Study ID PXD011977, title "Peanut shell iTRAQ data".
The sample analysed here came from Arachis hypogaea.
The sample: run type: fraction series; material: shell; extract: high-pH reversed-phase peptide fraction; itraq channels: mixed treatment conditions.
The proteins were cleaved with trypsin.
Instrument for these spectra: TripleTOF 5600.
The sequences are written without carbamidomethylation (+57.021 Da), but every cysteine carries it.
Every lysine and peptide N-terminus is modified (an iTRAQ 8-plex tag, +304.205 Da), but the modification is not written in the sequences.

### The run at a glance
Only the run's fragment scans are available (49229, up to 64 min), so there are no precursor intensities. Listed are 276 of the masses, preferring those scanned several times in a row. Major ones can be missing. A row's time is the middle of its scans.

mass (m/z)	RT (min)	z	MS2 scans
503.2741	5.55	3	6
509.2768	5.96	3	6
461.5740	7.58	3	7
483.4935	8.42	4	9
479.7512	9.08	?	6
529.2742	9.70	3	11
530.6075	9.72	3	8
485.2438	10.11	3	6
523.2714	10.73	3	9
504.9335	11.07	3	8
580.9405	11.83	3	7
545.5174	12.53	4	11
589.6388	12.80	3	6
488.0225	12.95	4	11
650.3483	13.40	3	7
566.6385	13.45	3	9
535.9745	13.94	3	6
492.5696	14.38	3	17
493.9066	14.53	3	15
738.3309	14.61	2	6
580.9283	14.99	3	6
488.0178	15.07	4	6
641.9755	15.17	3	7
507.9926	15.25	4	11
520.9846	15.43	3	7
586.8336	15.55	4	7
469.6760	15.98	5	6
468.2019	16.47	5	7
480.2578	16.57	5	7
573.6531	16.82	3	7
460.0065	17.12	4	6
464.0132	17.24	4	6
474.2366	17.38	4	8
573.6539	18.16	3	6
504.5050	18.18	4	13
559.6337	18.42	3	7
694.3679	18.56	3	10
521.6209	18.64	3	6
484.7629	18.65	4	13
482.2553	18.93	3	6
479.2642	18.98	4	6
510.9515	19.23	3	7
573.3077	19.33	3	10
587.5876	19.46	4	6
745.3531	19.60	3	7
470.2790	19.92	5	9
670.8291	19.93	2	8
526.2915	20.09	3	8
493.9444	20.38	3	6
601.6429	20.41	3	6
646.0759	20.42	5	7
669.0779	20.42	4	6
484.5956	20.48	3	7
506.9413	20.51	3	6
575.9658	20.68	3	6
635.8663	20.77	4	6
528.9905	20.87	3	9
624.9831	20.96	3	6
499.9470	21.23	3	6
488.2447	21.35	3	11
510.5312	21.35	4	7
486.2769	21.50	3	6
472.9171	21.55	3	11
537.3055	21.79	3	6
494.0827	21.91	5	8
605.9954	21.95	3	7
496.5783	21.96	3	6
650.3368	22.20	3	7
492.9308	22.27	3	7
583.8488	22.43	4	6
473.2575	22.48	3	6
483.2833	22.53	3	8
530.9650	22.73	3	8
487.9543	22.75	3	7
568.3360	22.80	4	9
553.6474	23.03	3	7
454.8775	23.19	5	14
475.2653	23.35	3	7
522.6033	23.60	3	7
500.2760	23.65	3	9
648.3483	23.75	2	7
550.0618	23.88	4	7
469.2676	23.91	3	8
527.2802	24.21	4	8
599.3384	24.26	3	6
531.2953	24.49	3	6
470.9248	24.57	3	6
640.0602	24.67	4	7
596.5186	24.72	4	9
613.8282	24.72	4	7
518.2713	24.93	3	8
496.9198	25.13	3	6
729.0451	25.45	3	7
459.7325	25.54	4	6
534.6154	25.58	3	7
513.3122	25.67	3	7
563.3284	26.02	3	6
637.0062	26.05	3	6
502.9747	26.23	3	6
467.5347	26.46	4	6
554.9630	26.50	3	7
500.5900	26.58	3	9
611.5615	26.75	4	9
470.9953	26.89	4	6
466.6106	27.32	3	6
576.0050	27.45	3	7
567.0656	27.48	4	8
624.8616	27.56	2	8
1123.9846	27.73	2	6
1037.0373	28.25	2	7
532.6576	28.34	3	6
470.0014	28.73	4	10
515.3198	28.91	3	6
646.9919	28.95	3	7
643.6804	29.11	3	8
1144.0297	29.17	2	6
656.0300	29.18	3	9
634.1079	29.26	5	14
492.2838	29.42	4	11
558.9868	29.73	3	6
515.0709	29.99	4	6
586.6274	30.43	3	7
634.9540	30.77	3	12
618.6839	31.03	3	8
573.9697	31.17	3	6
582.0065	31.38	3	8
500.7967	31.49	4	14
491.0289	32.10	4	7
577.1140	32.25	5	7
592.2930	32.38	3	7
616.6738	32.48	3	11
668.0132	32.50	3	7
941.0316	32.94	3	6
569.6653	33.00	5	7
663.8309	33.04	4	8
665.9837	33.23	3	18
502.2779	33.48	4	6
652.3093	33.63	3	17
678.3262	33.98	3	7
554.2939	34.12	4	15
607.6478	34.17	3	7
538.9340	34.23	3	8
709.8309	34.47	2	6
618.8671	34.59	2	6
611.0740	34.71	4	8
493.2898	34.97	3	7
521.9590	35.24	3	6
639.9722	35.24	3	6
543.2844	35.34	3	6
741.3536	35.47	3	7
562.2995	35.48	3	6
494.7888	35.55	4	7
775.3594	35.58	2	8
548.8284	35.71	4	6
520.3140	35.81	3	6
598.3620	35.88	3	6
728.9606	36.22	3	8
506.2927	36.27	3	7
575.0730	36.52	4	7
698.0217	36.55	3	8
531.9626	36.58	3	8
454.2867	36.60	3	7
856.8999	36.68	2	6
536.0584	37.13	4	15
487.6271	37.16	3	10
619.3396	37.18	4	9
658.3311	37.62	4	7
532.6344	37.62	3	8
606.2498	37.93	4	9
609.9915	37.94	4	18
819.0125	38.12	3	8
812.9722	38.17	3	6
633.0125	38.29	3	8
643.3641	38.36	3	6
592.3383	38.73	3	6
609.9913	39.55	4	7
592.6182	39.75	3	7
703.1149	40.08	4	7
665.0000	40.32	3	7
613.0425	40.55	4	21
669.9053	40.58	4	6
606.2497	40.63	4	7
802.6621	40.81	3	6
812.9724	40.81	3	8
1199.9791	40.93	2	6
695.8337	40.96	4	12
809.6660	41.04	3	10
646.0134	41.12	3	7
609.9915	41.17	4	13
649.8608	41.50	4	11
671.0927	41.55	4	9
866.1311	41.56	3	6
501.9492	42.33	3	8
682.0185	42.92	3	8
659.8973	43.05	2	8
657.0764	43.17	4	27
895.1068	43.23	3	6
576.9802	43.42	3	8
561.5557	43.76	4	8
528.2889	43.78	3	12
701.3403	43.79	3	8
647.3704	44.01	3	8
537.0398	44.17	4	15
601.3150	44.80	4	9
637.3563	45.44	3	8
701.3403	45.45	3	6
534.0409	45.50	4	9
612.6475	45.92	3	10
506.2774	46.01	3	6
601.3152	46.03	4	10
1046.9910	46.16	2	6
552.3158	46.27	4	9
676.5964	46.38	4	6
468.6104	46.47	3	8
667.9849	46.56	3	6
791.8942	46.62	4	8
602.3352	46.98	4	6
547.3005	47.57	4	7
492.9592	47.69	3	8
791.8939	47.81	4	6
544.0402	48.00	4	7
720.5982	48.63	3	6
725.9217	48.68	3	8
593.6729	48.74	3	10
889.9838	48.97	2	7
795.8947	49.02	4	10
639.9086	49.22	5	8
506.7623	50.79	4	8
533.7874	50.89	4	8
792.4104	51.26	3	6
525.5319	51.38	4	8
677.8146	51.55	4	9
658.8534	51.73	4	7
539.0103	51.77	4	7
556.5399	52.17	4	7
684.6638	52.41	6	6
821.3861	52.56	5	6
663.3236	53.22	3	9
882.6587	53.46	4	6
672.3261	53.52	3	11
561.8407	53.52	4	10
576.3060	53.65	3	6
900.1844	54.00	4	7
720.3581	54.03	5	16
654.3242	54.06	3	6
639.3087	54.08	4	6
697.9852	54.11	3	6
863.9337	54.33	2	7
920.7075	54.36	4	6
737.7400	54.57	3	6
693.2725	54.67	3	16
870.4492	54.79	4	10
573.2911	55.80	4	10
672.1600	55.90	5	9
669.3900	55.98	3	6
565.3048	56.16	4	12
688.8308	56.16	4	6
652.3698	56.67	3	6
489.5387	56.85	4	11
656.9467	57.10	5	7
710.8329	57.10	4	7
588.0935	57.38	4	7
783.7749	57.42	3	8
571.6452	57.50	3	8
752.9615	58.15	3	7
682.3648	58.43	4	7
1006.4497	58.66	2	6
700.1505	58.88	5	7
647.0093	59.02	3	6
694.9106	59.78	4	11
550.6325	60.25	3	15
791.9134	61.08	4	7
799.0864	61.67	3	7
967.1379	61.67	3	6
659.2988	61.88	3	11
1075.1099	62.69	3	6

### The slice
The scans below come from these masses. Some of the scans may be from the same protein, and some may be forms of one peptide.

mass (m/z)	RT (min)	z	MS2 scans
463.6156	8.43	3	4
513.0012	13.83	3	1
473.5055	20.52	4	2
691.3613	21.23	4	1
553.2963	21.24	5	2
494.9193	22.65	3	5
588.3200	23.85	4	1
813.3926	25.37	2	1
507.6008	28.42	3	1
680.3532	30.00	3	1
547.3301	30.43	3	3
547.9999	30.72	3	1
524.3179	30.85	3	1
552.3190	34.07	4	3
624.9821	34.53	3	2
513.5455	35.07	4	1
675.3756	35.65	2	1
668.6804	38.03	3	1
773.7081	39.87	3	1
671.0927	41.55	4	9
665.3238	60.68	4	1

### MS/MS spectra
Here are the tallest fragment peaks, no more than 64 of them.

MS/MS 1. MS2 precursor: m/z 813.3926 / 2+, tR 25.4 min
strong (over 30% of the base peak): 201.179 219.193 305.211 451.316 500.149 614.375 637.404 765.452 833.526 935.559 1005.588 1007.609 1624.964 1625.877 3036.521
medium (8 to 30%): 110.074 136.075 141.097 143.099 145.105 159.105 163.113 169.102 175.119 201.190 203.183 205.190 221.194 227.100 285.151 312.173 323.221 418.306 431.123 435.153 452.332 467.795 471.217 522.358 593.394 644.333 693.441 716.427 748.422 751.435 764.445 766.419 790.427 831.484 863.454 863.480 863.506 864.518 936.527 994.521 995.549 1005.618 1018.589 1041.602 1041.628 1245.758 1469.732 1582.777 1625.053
Candidate sequences: unknown

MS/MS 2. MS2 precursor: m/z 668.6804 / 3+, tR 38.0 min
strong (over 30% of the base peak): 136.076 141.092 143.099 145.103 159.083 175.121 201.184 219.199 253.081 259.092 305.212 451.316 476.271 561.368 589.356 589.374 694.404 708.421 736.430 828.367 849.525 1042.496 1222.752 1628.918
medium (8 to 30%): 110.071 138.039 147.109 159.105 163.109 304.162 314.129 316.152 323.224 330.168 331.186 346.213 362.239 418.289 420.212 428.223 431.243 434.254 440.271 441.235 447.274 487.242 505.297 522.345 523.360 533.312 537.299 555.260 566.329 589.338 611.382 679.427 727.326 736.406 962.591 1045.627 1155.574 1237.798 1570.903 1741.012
Candidate sequences:
1. GNIFILTLTGDDQHR	99%
Source protein: Delta(3)-Delta(2)-enoyl-CoA isomerase (Ahy_A04g017195, A0A445DA95)
Marked peaks: 110.071 -> Imm-H | 175.121 -> y1 | 305.212 -> whole tag | 362.239 -> b1 | 476.271 -> b2 | 555.260 -> y4 | 561.368 -> a3 | 589.356 -> b3 | 727.326 -> y6 | 736.430 -> b4 | 828.367 -> y7 | 849.525 -> b5 | 962.591 -> b6 | 1042.496 -> y9 | 1045.627 -> b7-H2O | 1155.574 -> y10

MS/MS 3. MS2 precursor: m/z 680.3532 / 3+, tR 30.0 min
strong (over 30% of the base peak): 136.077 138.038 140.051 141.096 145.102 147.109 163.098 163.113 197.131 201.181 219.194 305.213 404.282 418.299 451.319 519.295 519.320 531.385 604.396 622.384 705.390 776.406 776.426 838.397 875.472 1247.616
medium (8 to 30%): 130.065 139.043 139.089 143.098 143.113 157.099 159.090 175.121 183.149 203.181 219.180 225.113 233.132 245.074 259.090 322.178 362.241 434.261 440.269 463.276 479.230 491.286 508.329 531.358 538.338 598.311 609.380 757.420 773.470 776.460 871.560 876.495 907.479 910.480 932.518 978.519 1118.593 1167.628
Candidate sequences:
1. VDWAVGADELGGGGK	99%
Source protein: C3H1-type domain-containing protein (Ahy_B06g080223, A0A444YHI7)
Marked peaks: 159.090 -> Imm-W | 305.213 -> whole tag | 404.282 -> b1 | 451.319 -> y1 | 622.384 -> y4 | 705.390 -> b3 | 776.426 -> b4 | 932.518 -> b6 | 1118.593 -> b8 | 1247.616 -> b9

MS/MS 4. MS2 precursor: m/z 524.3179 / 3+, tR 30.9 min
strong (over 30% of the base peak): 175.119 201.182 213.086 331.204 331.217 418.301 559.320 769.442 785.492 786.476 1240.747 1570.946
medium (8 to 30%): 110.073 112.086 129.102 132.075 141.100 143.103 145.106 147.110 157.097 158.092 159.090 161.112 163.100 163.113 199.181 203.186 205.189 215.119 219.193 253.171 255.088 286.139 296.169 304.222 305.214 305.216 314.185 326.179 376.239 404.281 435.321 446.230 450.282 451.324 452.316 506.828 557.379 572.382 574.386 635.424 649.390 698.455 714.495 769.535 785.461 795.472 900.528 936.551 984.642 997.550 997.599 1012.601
Candidate sequences:
1. LRPDLLLDGVR	99%
Source protein: indole-3-acetaldehyde oxidase (Ahy_B07g088347, A0A444YEA3)
Marked peaks: 112.086 -> Imm-R-NH3 | 129.102 -> internal GV-CO | 157.097 -> internal GV | 158.092 -> y1-NH3 | 175.119 -> y1 | 213.086 -> internal PD | 286.139 -> internal LDG | 305.214 -> whole tag | 314.185 -> y3-NH3 | 331.204 -> y3 | 418.301 -> b1 | 446.230 -> y4 | 450.282 -> b5++ | 506.828 -> b6++ | 557.379 -> b2-NH3 | 559.320 -> y5 | 574.386 -> b2 | 649.390 -> b9++ | 769.442 -> b4-NH3 | 785.492 -> y7 | 786.476 -> b4 | 900.528 -> y8 | 997.550 -> y9 | 1240.747 -> b8 | 1570.946 -> p

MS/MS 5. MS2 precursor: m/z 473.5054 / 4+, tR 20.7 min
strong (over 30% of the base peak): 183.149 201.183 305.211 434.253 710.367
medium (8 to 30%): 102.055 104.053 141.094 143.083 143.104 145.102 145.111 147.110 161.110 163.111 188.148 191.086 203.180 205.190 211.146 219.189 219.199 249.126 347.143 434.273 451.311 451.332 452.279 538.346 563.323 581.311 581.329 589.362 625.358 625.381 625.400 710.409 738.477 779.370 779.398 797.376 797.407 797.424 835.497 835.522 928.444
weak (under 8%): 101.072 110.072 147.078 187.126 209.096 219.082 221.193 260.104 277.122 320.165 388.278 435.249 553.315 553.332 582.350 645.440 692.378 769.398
Candidate sequences:
1. EFESMQPLSSK	99%
Source protein: Hyaluronan/mRNA-binding protein domain-containing protein (Ahy_B09g095376, A0A444XDN9)
Marked peaks: 101.072 -> Imm-Q | 102.055 -> Imm-E | 104.053 -> Imm-M | 305.211 -> whole tag | 347.143 -> internal SMQ | 434.253 -> b1 | 435.249 -> b1 M+1 | 451.311 -> y1 | 538.346 -> y2 | 553.332 -> a2 | 563.323 -> b2-H2O | 581.329 -> b2 | 625.381 -> y3 | 692.378 -> b3-H2O | 710.367 -> b3 | 738.477 -> y4 | 769.398 -> a4 | 779.398 -> b4-H2O | 797.407 -> b4 | 835.522 -> y5 | 928.444 -> b5

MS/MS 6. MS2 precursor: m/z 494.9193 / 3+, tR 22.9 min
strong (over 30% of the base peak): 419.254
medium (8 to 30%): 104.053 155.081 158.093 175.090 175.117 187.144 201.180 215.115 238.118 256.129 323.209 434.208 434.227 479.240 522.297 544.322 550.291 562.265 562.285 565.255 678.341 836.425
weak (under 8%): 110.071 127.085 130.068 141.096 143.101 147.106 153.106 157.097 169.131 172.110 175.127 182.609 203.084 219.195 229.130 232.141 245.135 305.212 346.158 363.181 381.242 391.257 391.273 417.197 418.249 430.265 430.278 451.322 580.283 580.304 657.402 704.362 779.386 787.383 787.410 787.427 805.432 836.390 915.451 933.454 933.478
Candidate sequences:
1. NMPGTIMAMGR	99%
Source protein: dihydroxy-acid dehydratase (Ahy_A04g021271, A0A445DJW8)
Marked peaks: 104.053 -> Imm-M | 127.085 -> internal PG-CO | 155.081 -> internal PG | 158.093 -> y1-NH3 | 175.090 -> internal MA-CO | 175.117 -> y1 | 203.084 -> internal MA | 215.115 -> y2-NH3 | 232.141 -> y2 | 238.118 -> internal PGT-H2O | 245.135 -> internal IM | 256.129 -> internal PGT | 305.212 -> whole tag | 346.158 -> y3-NH3 | 363.181 -> y3 | 391.257 -> a1 | 417.197 -> y4-NH3 | 419.254 -> b1 | 434.227 -> y4 | 522.297 -> a2 | 550.291 -> b2 | 565.255 -> y5 | 678.341 -> y6 | 704.362 -> b4 | 779.386 -> y7 | 787.410 -> b5-H2O | 805.432 -> b5 | 836.425 -> y8 | 915.451 -> y9-H2O | 933.454 -> y9

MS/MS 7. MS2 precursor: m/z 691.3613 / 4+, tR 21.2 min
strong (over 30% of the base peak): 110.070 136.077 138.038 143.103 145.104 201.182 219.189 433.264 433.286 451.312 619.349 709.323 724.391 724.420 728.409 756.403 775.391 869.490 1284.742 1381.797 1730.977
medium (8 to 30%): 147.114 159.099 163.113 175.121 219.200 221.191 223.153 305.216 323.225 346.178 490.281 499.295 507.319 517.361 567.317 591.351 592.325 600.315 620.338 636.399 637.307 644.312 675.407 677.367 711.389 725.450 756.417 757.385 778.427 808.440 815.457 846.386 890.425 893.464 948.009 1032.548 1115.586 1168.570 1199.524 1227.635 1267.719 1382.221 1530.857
Candidate sequences:
1. QWHLYTVMDQKPQPVQR	99%
Source protein: Uncharacterized protein (Ahy_A07g033568, A0A445C9V3)
Marked peaks: 110.070 -> Imm-H | 136.077 -> Imm-Y | 175.121 -> y1 | 305.216 -> whole tag | 433.264 -> b1 | 499.295 -> y4 | 567.317 -> b6++ | 591.351 -> a2 | 619.349 -> b2 | 724.420 -> y6 | 728.409 -> a3 | 756.403 -> b3 | 757.385 -> y10-NH3++ | 815.457 -> y11++ | 869.490 -> b4 | 1032.548 -> b5 | 1115.586 -> b6-H2O | 1267.719 -> y8-NH3 | 1284.742 -> y8 | 1381.797 -> y9-H2O | 1530.857 -> y10 | 1730.977 -> y12

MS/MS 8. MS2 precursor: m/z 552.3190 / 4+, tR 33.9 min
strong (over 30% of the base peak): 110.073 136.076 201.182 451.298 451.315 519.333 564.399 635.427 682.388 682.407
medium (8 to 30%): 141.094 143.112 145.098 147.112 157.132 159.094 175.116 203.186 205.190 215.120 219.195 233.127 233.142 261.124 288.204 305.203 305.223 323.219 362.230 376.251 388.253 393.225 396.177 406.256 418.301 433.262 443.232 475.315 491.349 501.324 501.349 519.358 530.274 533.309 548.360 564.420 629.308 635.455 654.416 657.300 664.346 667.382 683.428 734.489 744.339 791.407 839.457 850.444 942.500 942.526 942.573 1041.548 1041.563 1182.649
Candidate sequences:
1. TLYPYVTGSSVVALK	99%
Source protein: Proteasome subunit beta (Ahy_A06g027479, A0A445CNU0)
Marked peaks: 136.076 -> Imm-Y | 406.256 -> b1 | 451.315 -> y1 | 491.349 -> a2 | 501.324 -> b2-H2O | 519.333 -> b2 | 564.399 -> y2 | 635.427 -> y3 | 654.416 -> a3 | 682.407 -> b3 | 734.489 -> y4 | 942.526 -> b5 | 1041.563 -> b6

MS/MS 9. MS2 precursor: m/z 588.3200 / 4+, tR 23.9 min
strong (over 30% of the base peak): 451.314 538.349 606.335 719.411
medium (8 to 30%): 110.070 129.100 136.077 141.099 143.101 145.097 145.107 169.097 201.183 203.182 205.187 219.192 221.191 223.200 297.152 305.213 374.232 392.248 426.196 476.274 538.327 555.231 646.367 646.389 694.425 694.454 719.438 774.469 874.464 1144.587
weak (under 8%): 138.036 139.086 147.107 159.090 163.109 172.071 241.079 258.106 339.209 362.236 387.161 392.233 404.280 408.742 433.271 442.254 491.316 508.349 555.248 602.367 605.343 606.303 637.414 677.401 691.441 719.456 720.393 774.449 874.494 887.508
Candidate sequences:
1. SVDLPAQEEIGNVGVSK	99%
Source protein: Transcription factor Pur-alpha 1 (Ahy_A04g020325, A0A444ZHK3)
Marked peaks: 297.152 -> internal PAQ | 305.213 -> whole tag | 339.209 -> y4-NH3++ | 392.248 -> b1 | 426.196 -> internal PAQE | 451.314 -> y1 | 491.316 -> b2 | 538.349 -> y2 | 555.231 -> internal PAQEE | 606.335 -> b3 | 637.414 -> y3 | 677.401 -> y4-NH3 | 694.454 -> y4 | 719.411 -> b4 | 887.508 -> b6 | 1144.587 -> b8

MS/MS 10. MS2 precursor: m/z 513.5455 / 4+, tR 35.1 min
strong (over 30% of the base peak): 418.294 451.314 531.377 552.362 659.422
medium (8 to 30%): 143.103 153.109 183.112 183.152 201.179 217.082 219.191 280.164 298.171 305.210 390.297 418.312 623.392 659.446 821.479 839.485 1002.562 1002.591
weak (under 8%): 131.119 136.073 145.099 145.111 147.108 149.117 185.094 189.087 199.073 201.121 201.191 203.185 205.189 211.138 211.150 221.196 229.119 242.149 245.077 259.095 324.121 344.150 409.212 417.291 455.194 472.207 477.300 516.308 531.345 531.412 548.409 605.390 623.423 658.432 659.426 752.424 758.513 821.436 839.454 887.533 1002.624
Candidate sequences:
1. LLQVEDPLSEATK	99%
Source protein: N-alpha-acetyltransferase (Ahy_B09g094773, A0A444XCT0)
Marked peaks: 183.112 -> internal LS-H2O | 189.087 -> internal SE-CO | 199.073 -> internal SE-H2O | 201.121 -> internal LS | 217.082 -> internal SE | 229.119 -> internal VE | 242.149 -> internal LQ | 245.077 -> internal ED | 280.164 -> internal PLS-H2O | 298.171 -> internal PLS | 305.210 -> whole tag | 390.297 -> a1 | 418.294 -> b1 | 451.314 -> y1 | 472.207 -> internal QVED | 516.308 -> y7-H2O++ | 531.377 -> b2 | 552.362 -> y2 | 605.390 -> y3-H2O | 623.392 -> y3 | 659.446 -> b3 | 752.424 -> y4 | 758.513 -> b4 | 821.479 -> y5-H2O | 839.485 -> y5 | 887.533 -> b5 | 1002.591 -> b6

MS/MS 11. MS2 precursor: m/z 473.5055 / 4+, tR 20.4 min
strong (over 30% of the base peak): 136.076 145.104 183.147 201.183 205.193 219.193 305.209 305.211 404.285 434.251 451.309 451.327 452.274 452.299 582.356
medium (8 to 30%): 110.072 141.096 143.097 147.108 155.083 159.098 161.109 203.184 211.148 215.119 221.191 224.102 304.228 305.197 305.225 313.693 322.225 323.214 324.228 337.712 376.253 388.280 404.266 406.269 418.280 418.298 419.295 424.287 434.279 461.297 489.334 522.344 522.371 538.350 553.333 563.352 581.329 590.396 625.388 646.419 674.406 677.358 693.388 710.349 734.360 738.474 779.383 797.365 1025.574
The same precursor as scan 5 and at about the same time. Recurring here: scan 5's b1, b2, y2, y3 and y4.
Candidate sequences:
1. EFESMQPLSSK	90%
Source protein: Hyaluronan/mRNA-binding protein domain-containing protein (Ahy_B09g095376, A0A444XDN9)
Marked peaks: 305.211 -> whole tag | 406.269 -> a1 | 418.280 -> y5++ | 434.251 -> b1 | 434.279 -> y1-NH3 | 451.327 -> y1 | 538.350 -> y2 | 553.333 -> a2 | 581.329 -> b2 | 625.388 -> y3 | 710.349 -> b3 | 738.474 -> y4 | 779.383 -> b4-H2O

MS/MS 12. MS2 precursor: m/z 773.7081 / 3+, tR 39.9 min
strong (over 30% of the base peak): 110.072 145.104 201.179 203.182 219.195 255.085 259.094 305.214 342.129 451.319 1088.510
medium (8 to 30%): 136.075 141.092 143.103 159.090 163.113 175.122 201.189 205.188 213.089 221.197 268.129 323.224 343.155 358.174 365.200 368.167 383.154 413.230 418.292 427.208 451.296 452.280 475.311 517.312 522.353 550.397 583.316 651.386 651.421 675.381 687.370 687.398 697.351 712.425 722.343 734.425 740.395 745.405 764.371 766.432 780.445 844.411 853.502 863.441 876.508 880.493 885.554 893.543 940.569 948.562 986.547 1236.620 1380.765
Candidate sequences:
1. FMNFEDFHAYYVK	99%
Source protein: Fe2OG dioxygenase domain-containing protein (Ahy_B10g105759, A0A444X8W2)
Marked peaks: 110.072 -> Imm-H | 136.075 -> Imm-Y | 305.214 -> whole tag | 451.319 -> y1 | 452.280 -> b1 | 550.397 -> y2 | 583.316 -> b2 | 697.351 -> b3 | 722.343 -> b9++ | 844.411 -> b4 | 876.508 -> y4 | 1088.510 -> b6

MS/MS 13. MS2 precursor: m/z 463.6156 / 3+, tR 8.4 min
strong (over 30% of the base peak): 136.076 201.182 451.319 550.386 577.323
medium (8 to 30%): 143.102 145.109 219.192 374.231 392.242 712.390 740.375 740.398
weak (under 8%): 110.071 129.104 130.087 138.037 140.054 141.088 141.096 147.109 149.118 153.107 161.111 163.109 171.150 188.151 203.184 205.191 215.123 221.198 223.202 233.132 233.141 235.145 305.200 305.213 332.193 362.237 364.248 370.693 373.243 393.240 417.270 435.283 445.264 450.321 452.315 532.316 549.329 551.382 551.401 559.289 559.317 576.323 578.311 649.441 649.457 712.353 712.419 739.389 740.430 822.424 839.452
Candidate sequences:
1. SANYVVK	99%
Source protein: MD-2-related lipid-recognition domain-containing protein (Ahy_A07g031635, A0A445C4M4)
Marked peaks: 136.076 -> Imm-Y | 305.213 -> whole tag | 364.248 -> a1 | 392.242 -> b1 | 393.240 -> b1 M+1 | 435.283 -> a2 | 445.264 -> b2-H2O | 451.319 -> y1 | 452.315 -> y1 M+1 | 549.329 -> a3 | 550.386 -> y2 | 551.382 -> y2 M+1 | 559.317 -> b3-H2O | 577.323 -> b3 | 649.457 -> y3 | 712.390 -> a4 | 740.398 -> b4 | 822.424 -> b5-NH3 | 839.452 -> b5

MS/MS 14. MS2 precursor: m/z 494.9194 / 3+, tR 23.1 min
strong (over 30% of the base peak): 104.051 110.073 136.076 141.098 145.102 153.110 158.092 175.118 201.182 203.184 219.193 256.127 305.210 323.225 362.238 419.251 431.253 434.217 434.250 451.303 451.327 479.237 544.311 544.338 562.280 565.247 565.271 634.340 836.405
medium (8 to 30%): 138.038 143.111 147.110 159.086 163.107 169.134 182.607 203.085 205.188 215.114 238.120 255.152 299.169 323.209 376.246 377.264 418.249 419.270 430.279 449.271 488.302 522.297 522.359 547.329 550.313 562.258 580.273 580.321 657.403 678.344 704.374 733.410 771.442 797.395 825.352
The same precursor as scan 6 and at about the same time. Shared peaks include scan 6's b1, b4, y1, y4, y5 and y6.
Candidate sequences:
1. NMPGTIMAMGR	99%
Source protein: dihydroxy-acid dehydratase (Ahy_A04g021271, A0A445DJW8)
Marked peaks: 104.051 -> Imm-M | 158.092 -> y1-NH3 | 175.118 -> y1 | 215.114 -> y2-NH3 | 238.120 -> internal PGT-H2O | 256.127 -> internal PGT | 305.210 -> whole tag | 419.251 -> b1 | 434.217 -> y4 | 522.297 -> a2 | 550.313 -> b2 | 565.247 -> y5 | 678.344 -> y6 | 704.374 -> b4 | 836.405 -> y8

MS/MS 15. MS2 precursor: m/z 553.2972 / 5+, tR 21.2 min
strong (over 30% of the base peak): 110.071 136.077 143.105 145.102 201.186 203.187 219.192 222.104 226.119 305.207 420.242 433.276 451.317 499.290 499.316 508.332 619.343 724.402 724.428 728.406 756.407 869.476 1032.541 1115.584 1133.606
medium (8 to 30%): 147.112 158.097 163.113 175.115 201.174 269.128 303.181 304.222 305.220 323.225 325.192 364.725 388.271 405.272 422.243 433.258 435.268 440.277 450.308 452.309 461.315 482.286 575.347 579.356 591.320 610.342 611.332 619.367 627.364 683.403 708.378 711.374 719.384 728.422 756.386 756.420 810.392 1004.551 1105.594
Same neutral mass as scan 7, at another charge and at about the same time. Shared peaks include scan 7's b2, b3, b4, b5, y1 and y4.
Candidate sequences:
1. QWHLYTVMDQKPQPVQR	99%
Source protein: Uncharacterized protein (Ahy_A07g033568, A0A445C9V3)
Marked peaks: 110.071 -> Imm-H | 136.077 -> Imm-Y | 158.097 -> y1-NH3 | 175.115 -> y1 | 303.181 -> y2 | 305.207 -> whole tag | 405.272 -> a1 | 433.276 -> b1 | 482.286 -> y4-NH3 | 499.290 -> y4 | 610.342 -> y5-NH3 | 619.343 -> b2 | 627.364 -> y5 | 724.402 -> y6 | 728.422 -> a3 | 756.407 -> b3 | 869.476 -> b4 | 1004.551 -> a5 | 1032.541 -> b5 | 1105.594 -> a6 | 1115.584 -> b6-H2O | 1133.606 -> b6

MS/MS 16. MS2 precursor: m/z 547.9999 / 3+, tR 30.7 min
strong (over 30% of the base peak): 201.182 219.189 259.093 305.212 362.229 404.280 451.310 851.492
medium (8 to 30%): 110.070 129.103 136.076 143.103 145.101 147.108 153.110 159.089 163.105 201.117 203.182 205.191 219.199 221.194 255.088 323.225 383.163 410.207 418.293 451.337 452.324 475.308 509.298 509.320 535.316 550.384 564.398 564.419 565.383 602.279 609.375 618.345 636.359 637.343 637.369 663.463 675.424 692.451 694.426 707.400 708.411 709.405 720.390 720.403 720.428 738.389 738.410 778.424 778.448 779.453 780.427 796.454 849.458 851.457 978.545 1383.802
Candidate sequences:
1. GFQTLVQLK	99%
Source protein: Prephenate/arogenate dehydrogenase domain-containing protein (Ahy_B07g088092, A0A444YDR3)
Marked peaks: 305.212 -> whole tag | 362.229 -> b1 | 451.310 -> y1 | 509.298 -> b2 | 564.398 -> y2 | 609.375 -> a3 | 637.369 -> b3 | 675.424 -> y3-NH3 | 692.451 -> y3 | 720.403 -> b4-H2O | 738.410 -> b4 | 851.492 -> b5

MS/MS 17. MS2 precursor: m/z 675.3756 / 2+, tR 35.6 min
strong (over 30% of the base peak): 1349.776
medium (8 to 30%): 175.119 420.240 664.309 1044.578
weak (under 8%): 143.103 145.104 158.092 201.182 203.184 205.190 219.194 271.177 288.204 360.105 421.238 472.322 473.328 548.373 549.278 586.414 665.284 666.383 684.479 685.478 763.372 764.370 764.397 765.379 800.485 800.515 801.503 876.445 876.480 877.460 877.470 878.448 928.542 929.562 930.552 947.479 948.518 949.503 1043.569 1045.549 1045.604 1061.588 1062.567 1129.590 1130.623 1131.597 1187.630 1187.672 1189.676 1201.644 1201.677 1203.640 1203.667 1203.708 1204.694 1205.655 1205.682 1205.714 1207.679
Candidate sequences:
1. DEDVVVTLR	85%
2. DELTIWIR	10%
The fragments do not clearly separate these candidates.
Source protein: Uncharacterized protein (Ahy_A10g050600, A0A445B9U6)
Marked peaks under the best match: 158.092 -> y1-NH3 | 175.119 -> y1 | 271.177 -> y2-NH3 | 288.204 -> y2 | 420.240 -> b1 | 421.238 -> b1 M+1 | 549.278 -> b2 | 664.309 -> b3 | 666.383 -> p-H2O++ | 763.372 -> b4 | 1062.567 -> b7 | 1349.776 -> p

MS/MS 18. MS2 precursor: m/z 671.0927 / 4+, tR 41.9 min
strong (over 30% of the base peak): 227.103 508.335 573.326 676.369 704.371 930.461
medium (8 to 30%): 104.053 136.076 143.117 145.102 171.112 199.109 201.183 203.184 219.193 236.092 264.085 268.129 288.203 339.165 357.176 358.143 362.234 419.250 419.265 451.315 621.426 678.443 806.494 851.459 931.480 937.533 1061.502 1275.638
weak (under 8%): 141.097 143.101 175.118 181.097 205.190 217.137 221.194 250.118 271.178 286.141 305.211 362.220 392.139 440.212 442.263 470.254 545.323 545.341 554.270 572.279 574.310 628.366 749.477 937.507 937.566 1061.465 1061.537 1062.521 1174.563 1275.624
Candidate sequences:
1. GGPGMPEMLTPTSAIMGAGLGK	99%
Source protein: dihydroxy-acid dehydratase (Ahy_A04g021271, A0A445DJW8)
Marked peaks: 104.053 -> Imm-M | 143.117 -> internal GL-CO | 171.112 -> internal GL | 181.097 -> internal TP-H2O | 199.109 -> internal TP | 227.103 -> internal PE | 268.129 -> internal PTS-H2O | 286.141 -> internal PTS | 305.211 -> whole tag | 357.176 -> internal PTSA | 358.143 -> internal MPE | 362.234 -> b1 | 419.250 -> b2 | 451.315 -> y1 | 470.254 -> internal PTSAI | 508.335 -> y2 | 572.279 -> internal PEMLT | 573.326 -> b4 | 621.426 -> y3 | 676.369 -> a5 | 678.443 -> y4 | 704.371 -> b5 | 749.477 -> y5 | 806.494 -> y6 | 930.461 -> b7 | 931.480 -> b7 M+1 | 937.533 -> y7 | 1061.502 -> b8 | 1062.521 -> b8 M+1 | 1174.563 -> b9 | 1275.638 -> b10

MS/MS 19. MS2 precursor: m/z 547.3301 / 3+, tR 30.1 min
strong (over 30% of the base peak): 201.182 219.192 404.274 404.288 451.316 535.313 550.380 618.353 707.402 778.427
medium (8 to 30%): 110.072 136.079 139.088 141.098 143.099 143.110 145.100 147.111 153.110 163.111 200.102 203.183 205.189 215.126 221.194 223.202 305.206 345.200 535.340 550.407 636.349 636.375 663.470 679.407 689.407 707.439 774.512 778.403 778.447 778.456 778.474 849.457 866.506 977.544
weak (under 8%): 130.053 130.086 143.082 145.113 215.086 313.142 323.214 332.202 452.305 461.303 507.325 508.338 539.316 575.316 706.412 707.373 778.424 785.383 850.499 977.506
Candidate sequences:
1. VMTAAAQLVK	99%
Source protein: aminobutyraldehyde dehydrogenase (Ahy_A01g001790, A0A445EPG6)
Marked peaks: 143.082 -> internal AA | 200.102 -> internal AQ | 404.288 -> b1 | 451.316 -> y1 | 507.325 -> a2 | 535.313 -> b2 | 550.380 -> y2 | 618.353 -> b3-H2O | 636.375 -> b3 | 663.470 -> y3 | 679.407 -> a4 | 689.407 -> b4-H2O | 707.402 -> b4 | 774.512 -> y4-NH3 | 778.447 -> b5 | 849.457 -> b6 | 977.544 -> b7

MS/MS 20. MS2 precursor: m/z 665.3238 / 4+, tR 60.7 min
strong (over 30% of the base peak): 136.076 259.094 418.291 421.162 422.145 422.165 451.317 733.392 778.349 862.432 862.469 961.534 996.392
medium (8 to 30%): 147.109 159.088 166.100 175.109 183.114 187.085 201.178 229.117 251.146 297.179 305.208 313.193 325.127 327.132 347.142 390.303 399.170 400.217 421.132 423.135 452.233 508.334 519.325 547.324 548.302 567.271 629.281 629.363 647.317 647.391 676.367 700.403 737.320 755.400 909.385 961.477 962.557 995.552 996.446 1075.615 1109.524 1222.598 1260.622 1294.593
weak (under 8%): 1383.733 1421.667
Candidate sequences:
1. LEEGEVLYQALLSMNPDNYR	99%
Source protein: N-alpha-acetyltransferase (Ahy_B09g094773, A0A444XCT0)
Marked peaks: 136.076 -> Imm-Y | 305.208 -> whole tag | 327.132 -> internal NPD | 390.303 -> a1 | 418.291 -> b1 | 452.233 -> y3 | 519.325 -> a2 | 547.324 -> b2 | 567.271 -> y4 | 647.317 -> y11++ | 676.367 -> b3 | 733.392 -> b4 | 778.349 -> y6 | 862.432 -> b5 | 909.385 -> y7 | 961.534 -> b6 | 996.446 -> y8 | 1109.524 -> y9 | 1222.598 -> y10 | 1421.667 -> y12

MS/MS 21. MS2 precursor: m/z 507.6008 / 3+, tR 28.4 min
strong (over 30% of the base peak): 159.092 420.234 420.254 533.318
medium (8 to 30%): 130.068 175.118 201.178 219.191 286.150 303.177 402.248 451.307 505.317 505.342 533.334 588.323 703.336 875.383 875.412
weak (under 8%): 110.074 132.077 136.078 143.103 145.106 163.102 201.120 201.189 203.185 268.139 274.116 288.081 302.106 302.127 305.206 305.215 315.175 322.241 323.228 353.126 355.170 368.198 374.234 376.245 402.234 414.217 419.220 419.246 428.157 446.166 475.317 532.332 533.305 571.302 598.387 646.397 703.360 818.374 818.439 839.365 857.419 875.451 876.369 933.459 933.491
Candidate sequences:
1. DLLGDDWVQR	99%
Source protein: Exocyst subunit Exo70 family protein (Ahy_B09g098469, A0A444XRB4)
Marked peaks: 159.092 -> Imm-W | 175.118 -> y1 | 286.150 -> y2-NH3 | 288.081 -> internal GDD | 303.177 -> y2 | 305.215 -> whole tag | 402.248 -> y3 | 414.217 -> internal WVQ | 420.234 -> b1 | 505.317 -> a2 | 533.318 -> b2 | 571.302 -> y4-NH3 | 588.323 -> y4 | 646.397 -> b3 | 703.360 -> y5 | 818.374 -> y6 | 818.439 -> b5 | 857.419 -> y7-H2O | 875.412 -> y7 | 933.491 -> b6

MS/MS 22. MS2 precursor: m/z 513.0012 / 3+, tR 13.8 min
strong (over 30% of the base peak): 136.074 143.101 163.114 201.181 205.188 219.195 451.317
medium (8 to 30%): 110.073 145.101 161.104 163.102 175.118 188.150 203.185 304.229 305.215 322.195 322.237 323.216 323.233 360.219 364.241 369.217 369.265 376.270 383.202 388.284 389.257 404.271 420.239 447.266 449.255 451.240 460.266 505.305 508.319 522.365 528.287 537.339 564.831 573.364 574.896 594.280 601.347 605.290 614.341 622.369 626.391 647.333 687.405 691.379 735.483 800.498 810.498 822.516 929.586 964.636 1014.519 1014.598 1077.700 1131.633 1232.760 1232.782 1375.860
Candidate sequences:
1. KLNIAITR	90%
Source protein: Small ribosomal subunit protein uS3c (Ahy_A01g002238, A0A445EQU5)
Marked peaks: 175.118 -> y1 | 305.215 -> whole tag | 369.265 -> b1++ | 389.257 -> y3 | 573.364 -> y5 | 574.896 -> b5++ | 687.405 -> y6 | 800.498 -> y7 | 964.636 -> b3 | 1077.700 -> b4

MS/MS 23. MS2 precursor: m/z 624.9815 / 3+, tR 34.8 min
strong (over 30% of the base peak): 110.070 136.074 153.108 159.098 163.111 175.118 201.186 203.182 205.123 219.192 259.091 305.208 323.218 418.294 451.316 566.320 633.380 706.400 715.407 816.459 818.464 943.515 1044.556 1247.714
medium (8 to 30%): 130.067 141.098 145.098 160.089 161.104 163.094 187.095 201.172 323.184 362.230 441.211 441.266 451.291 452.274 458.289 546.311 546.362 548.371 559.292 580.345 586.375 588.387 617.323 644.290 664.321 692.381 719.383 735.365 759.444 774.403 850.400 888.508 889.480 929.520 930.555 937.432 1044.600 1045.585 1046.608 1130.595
Candidate sequences:
1. FNTIGVSDAISMGTR	90%
Source protein: dihydroxy-acid dehydratase (Ahy_A04g021271, A0A445DJW8)
Marked peaks: 175.118 -> y1 | 305.208 -> whole tag | 452.274 -> b1 | 566.320 -> b2 | 664.321 -> y6 | 735.365 -> y7 | 850.400 -> y8 | 937.432 -> y9

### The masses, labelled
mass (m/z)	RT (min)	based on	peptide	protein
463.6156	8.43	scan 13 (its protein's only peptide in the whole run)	SANYVVK	MD-2-related lipid-recognition domain-containing protein (A0A445C4M4) (rests on one peptide)
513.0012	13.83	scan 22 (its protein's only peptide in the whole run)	KLNIAITR	Small ribosomal subunit protein uS3c (A0A445EQU5) (rests on one peptide)
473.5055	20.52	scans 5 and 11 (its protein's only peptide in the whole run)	EFESMQPLSSK	Hyaluronan/mRNA-binding protein domain-containing protein (A0A444XDN9) (rests on one peptide)
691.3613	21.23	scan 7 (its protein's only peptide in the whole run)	QWHLYTVMDQKPQPVQR	Uncharacterized protein (A0A445C9V3) (rests on one peptide)
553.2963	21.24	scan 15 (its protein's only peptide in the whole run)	QWHLYTVMDQKPQPVQR	Uncharacterized protein (A0A445C9V3) (rests on one peptide)
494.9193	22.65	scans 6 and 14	NMPGTIMAMGR	dihydroxy-acid dehydratase (A0A445DJW8)
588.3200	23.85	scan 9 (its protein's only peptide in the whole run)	SVDLPAQEEIGNVGVSK	Transcription factor Pur-alpha 1 (A0A444ZHK3) (rests on one peptide)
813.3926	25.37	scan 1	unassigned	-
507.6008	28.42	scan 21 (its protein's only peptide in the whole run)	DLLGDDWVQR	Exocyst subunit Exo70 family protein (A0A444XRB4) (rests on one peptide)
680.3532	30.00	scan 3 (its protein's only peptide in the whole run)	VDWAVGADELGGGGK	C3H1-type domain-containing protein (A0A444YHI7) (rests on one peptide)
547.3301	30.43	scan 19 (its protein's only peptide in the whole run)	VMTAAAQLVK	aminobutyraldehyde dehydrogenase (A0A445EPG6) (rests on one peptide)
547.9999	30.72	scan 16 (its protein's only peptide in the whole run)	GFQTLVQLK	Prephenate/arogenate dehydrogenase domain-containing protein (A0A444YDR3) (rests on one peptide)
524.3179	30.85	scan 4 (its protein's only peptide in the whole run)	LRPDLLLDGVR	indole-3-acetaldehyde oxidase (A0A444YEA3) (rests on one peptide)
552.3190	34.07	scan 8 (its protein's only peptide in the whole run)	TLYPYVTGSSVVALK	Proteasome subunit beta (A0A445CNU0) (rests on one peptide)
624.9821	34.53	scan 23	FNTIGVSDAISMGTR	dihydroxy-acid dehydratase (A0A445DJW8)
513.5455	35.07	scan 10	LLQVEDPLSEATK	N-alpha-acetyltransferase (A0A444XCT0)
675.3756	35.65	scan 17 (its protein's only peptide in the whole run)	DEDVVVTLR	Uncharacterized protein (A0A445B9U6) (rests on one peptide)
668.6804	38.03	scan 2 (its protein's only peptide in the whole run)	GNIFILTLTGDDQHR	Delta(3)-Delta(2)-enoyl-CoA isomerase (A0A445DA95) (rests on one peptide)
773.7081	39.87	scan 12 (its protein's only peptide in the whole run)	FMNFEDFHAYYVK	Fe2OG dioxygenase domain-containing protein (A0A444X8W2) (rests on one peptide)
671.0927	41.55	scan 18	GGPGMPEMLTPTSAIMGAGLGK	dihydroxy-acid dehydratase (A0A445DJW8)
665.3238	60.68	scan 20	LEEGEVLYQALLSMNPDNYR	N-alpha-acetyltransferase (A0A444XCT0)

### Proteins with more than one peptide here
- Scans 6, 14, 18 and 23: 3 peptides of dihydroxy-acid dehydratase (Ahy_A04g021271, A0A445DJW8). These scans cover residues 123-137, 174-184 and 489-510 of its 606 residues.
- Scans 10 and 20: 2 peptides of N-alpha-acetyltransferase (Ahy_B09g094773, A0A444XCT0). These scans cover residues 239-258 and 646-658 of its 901 residues.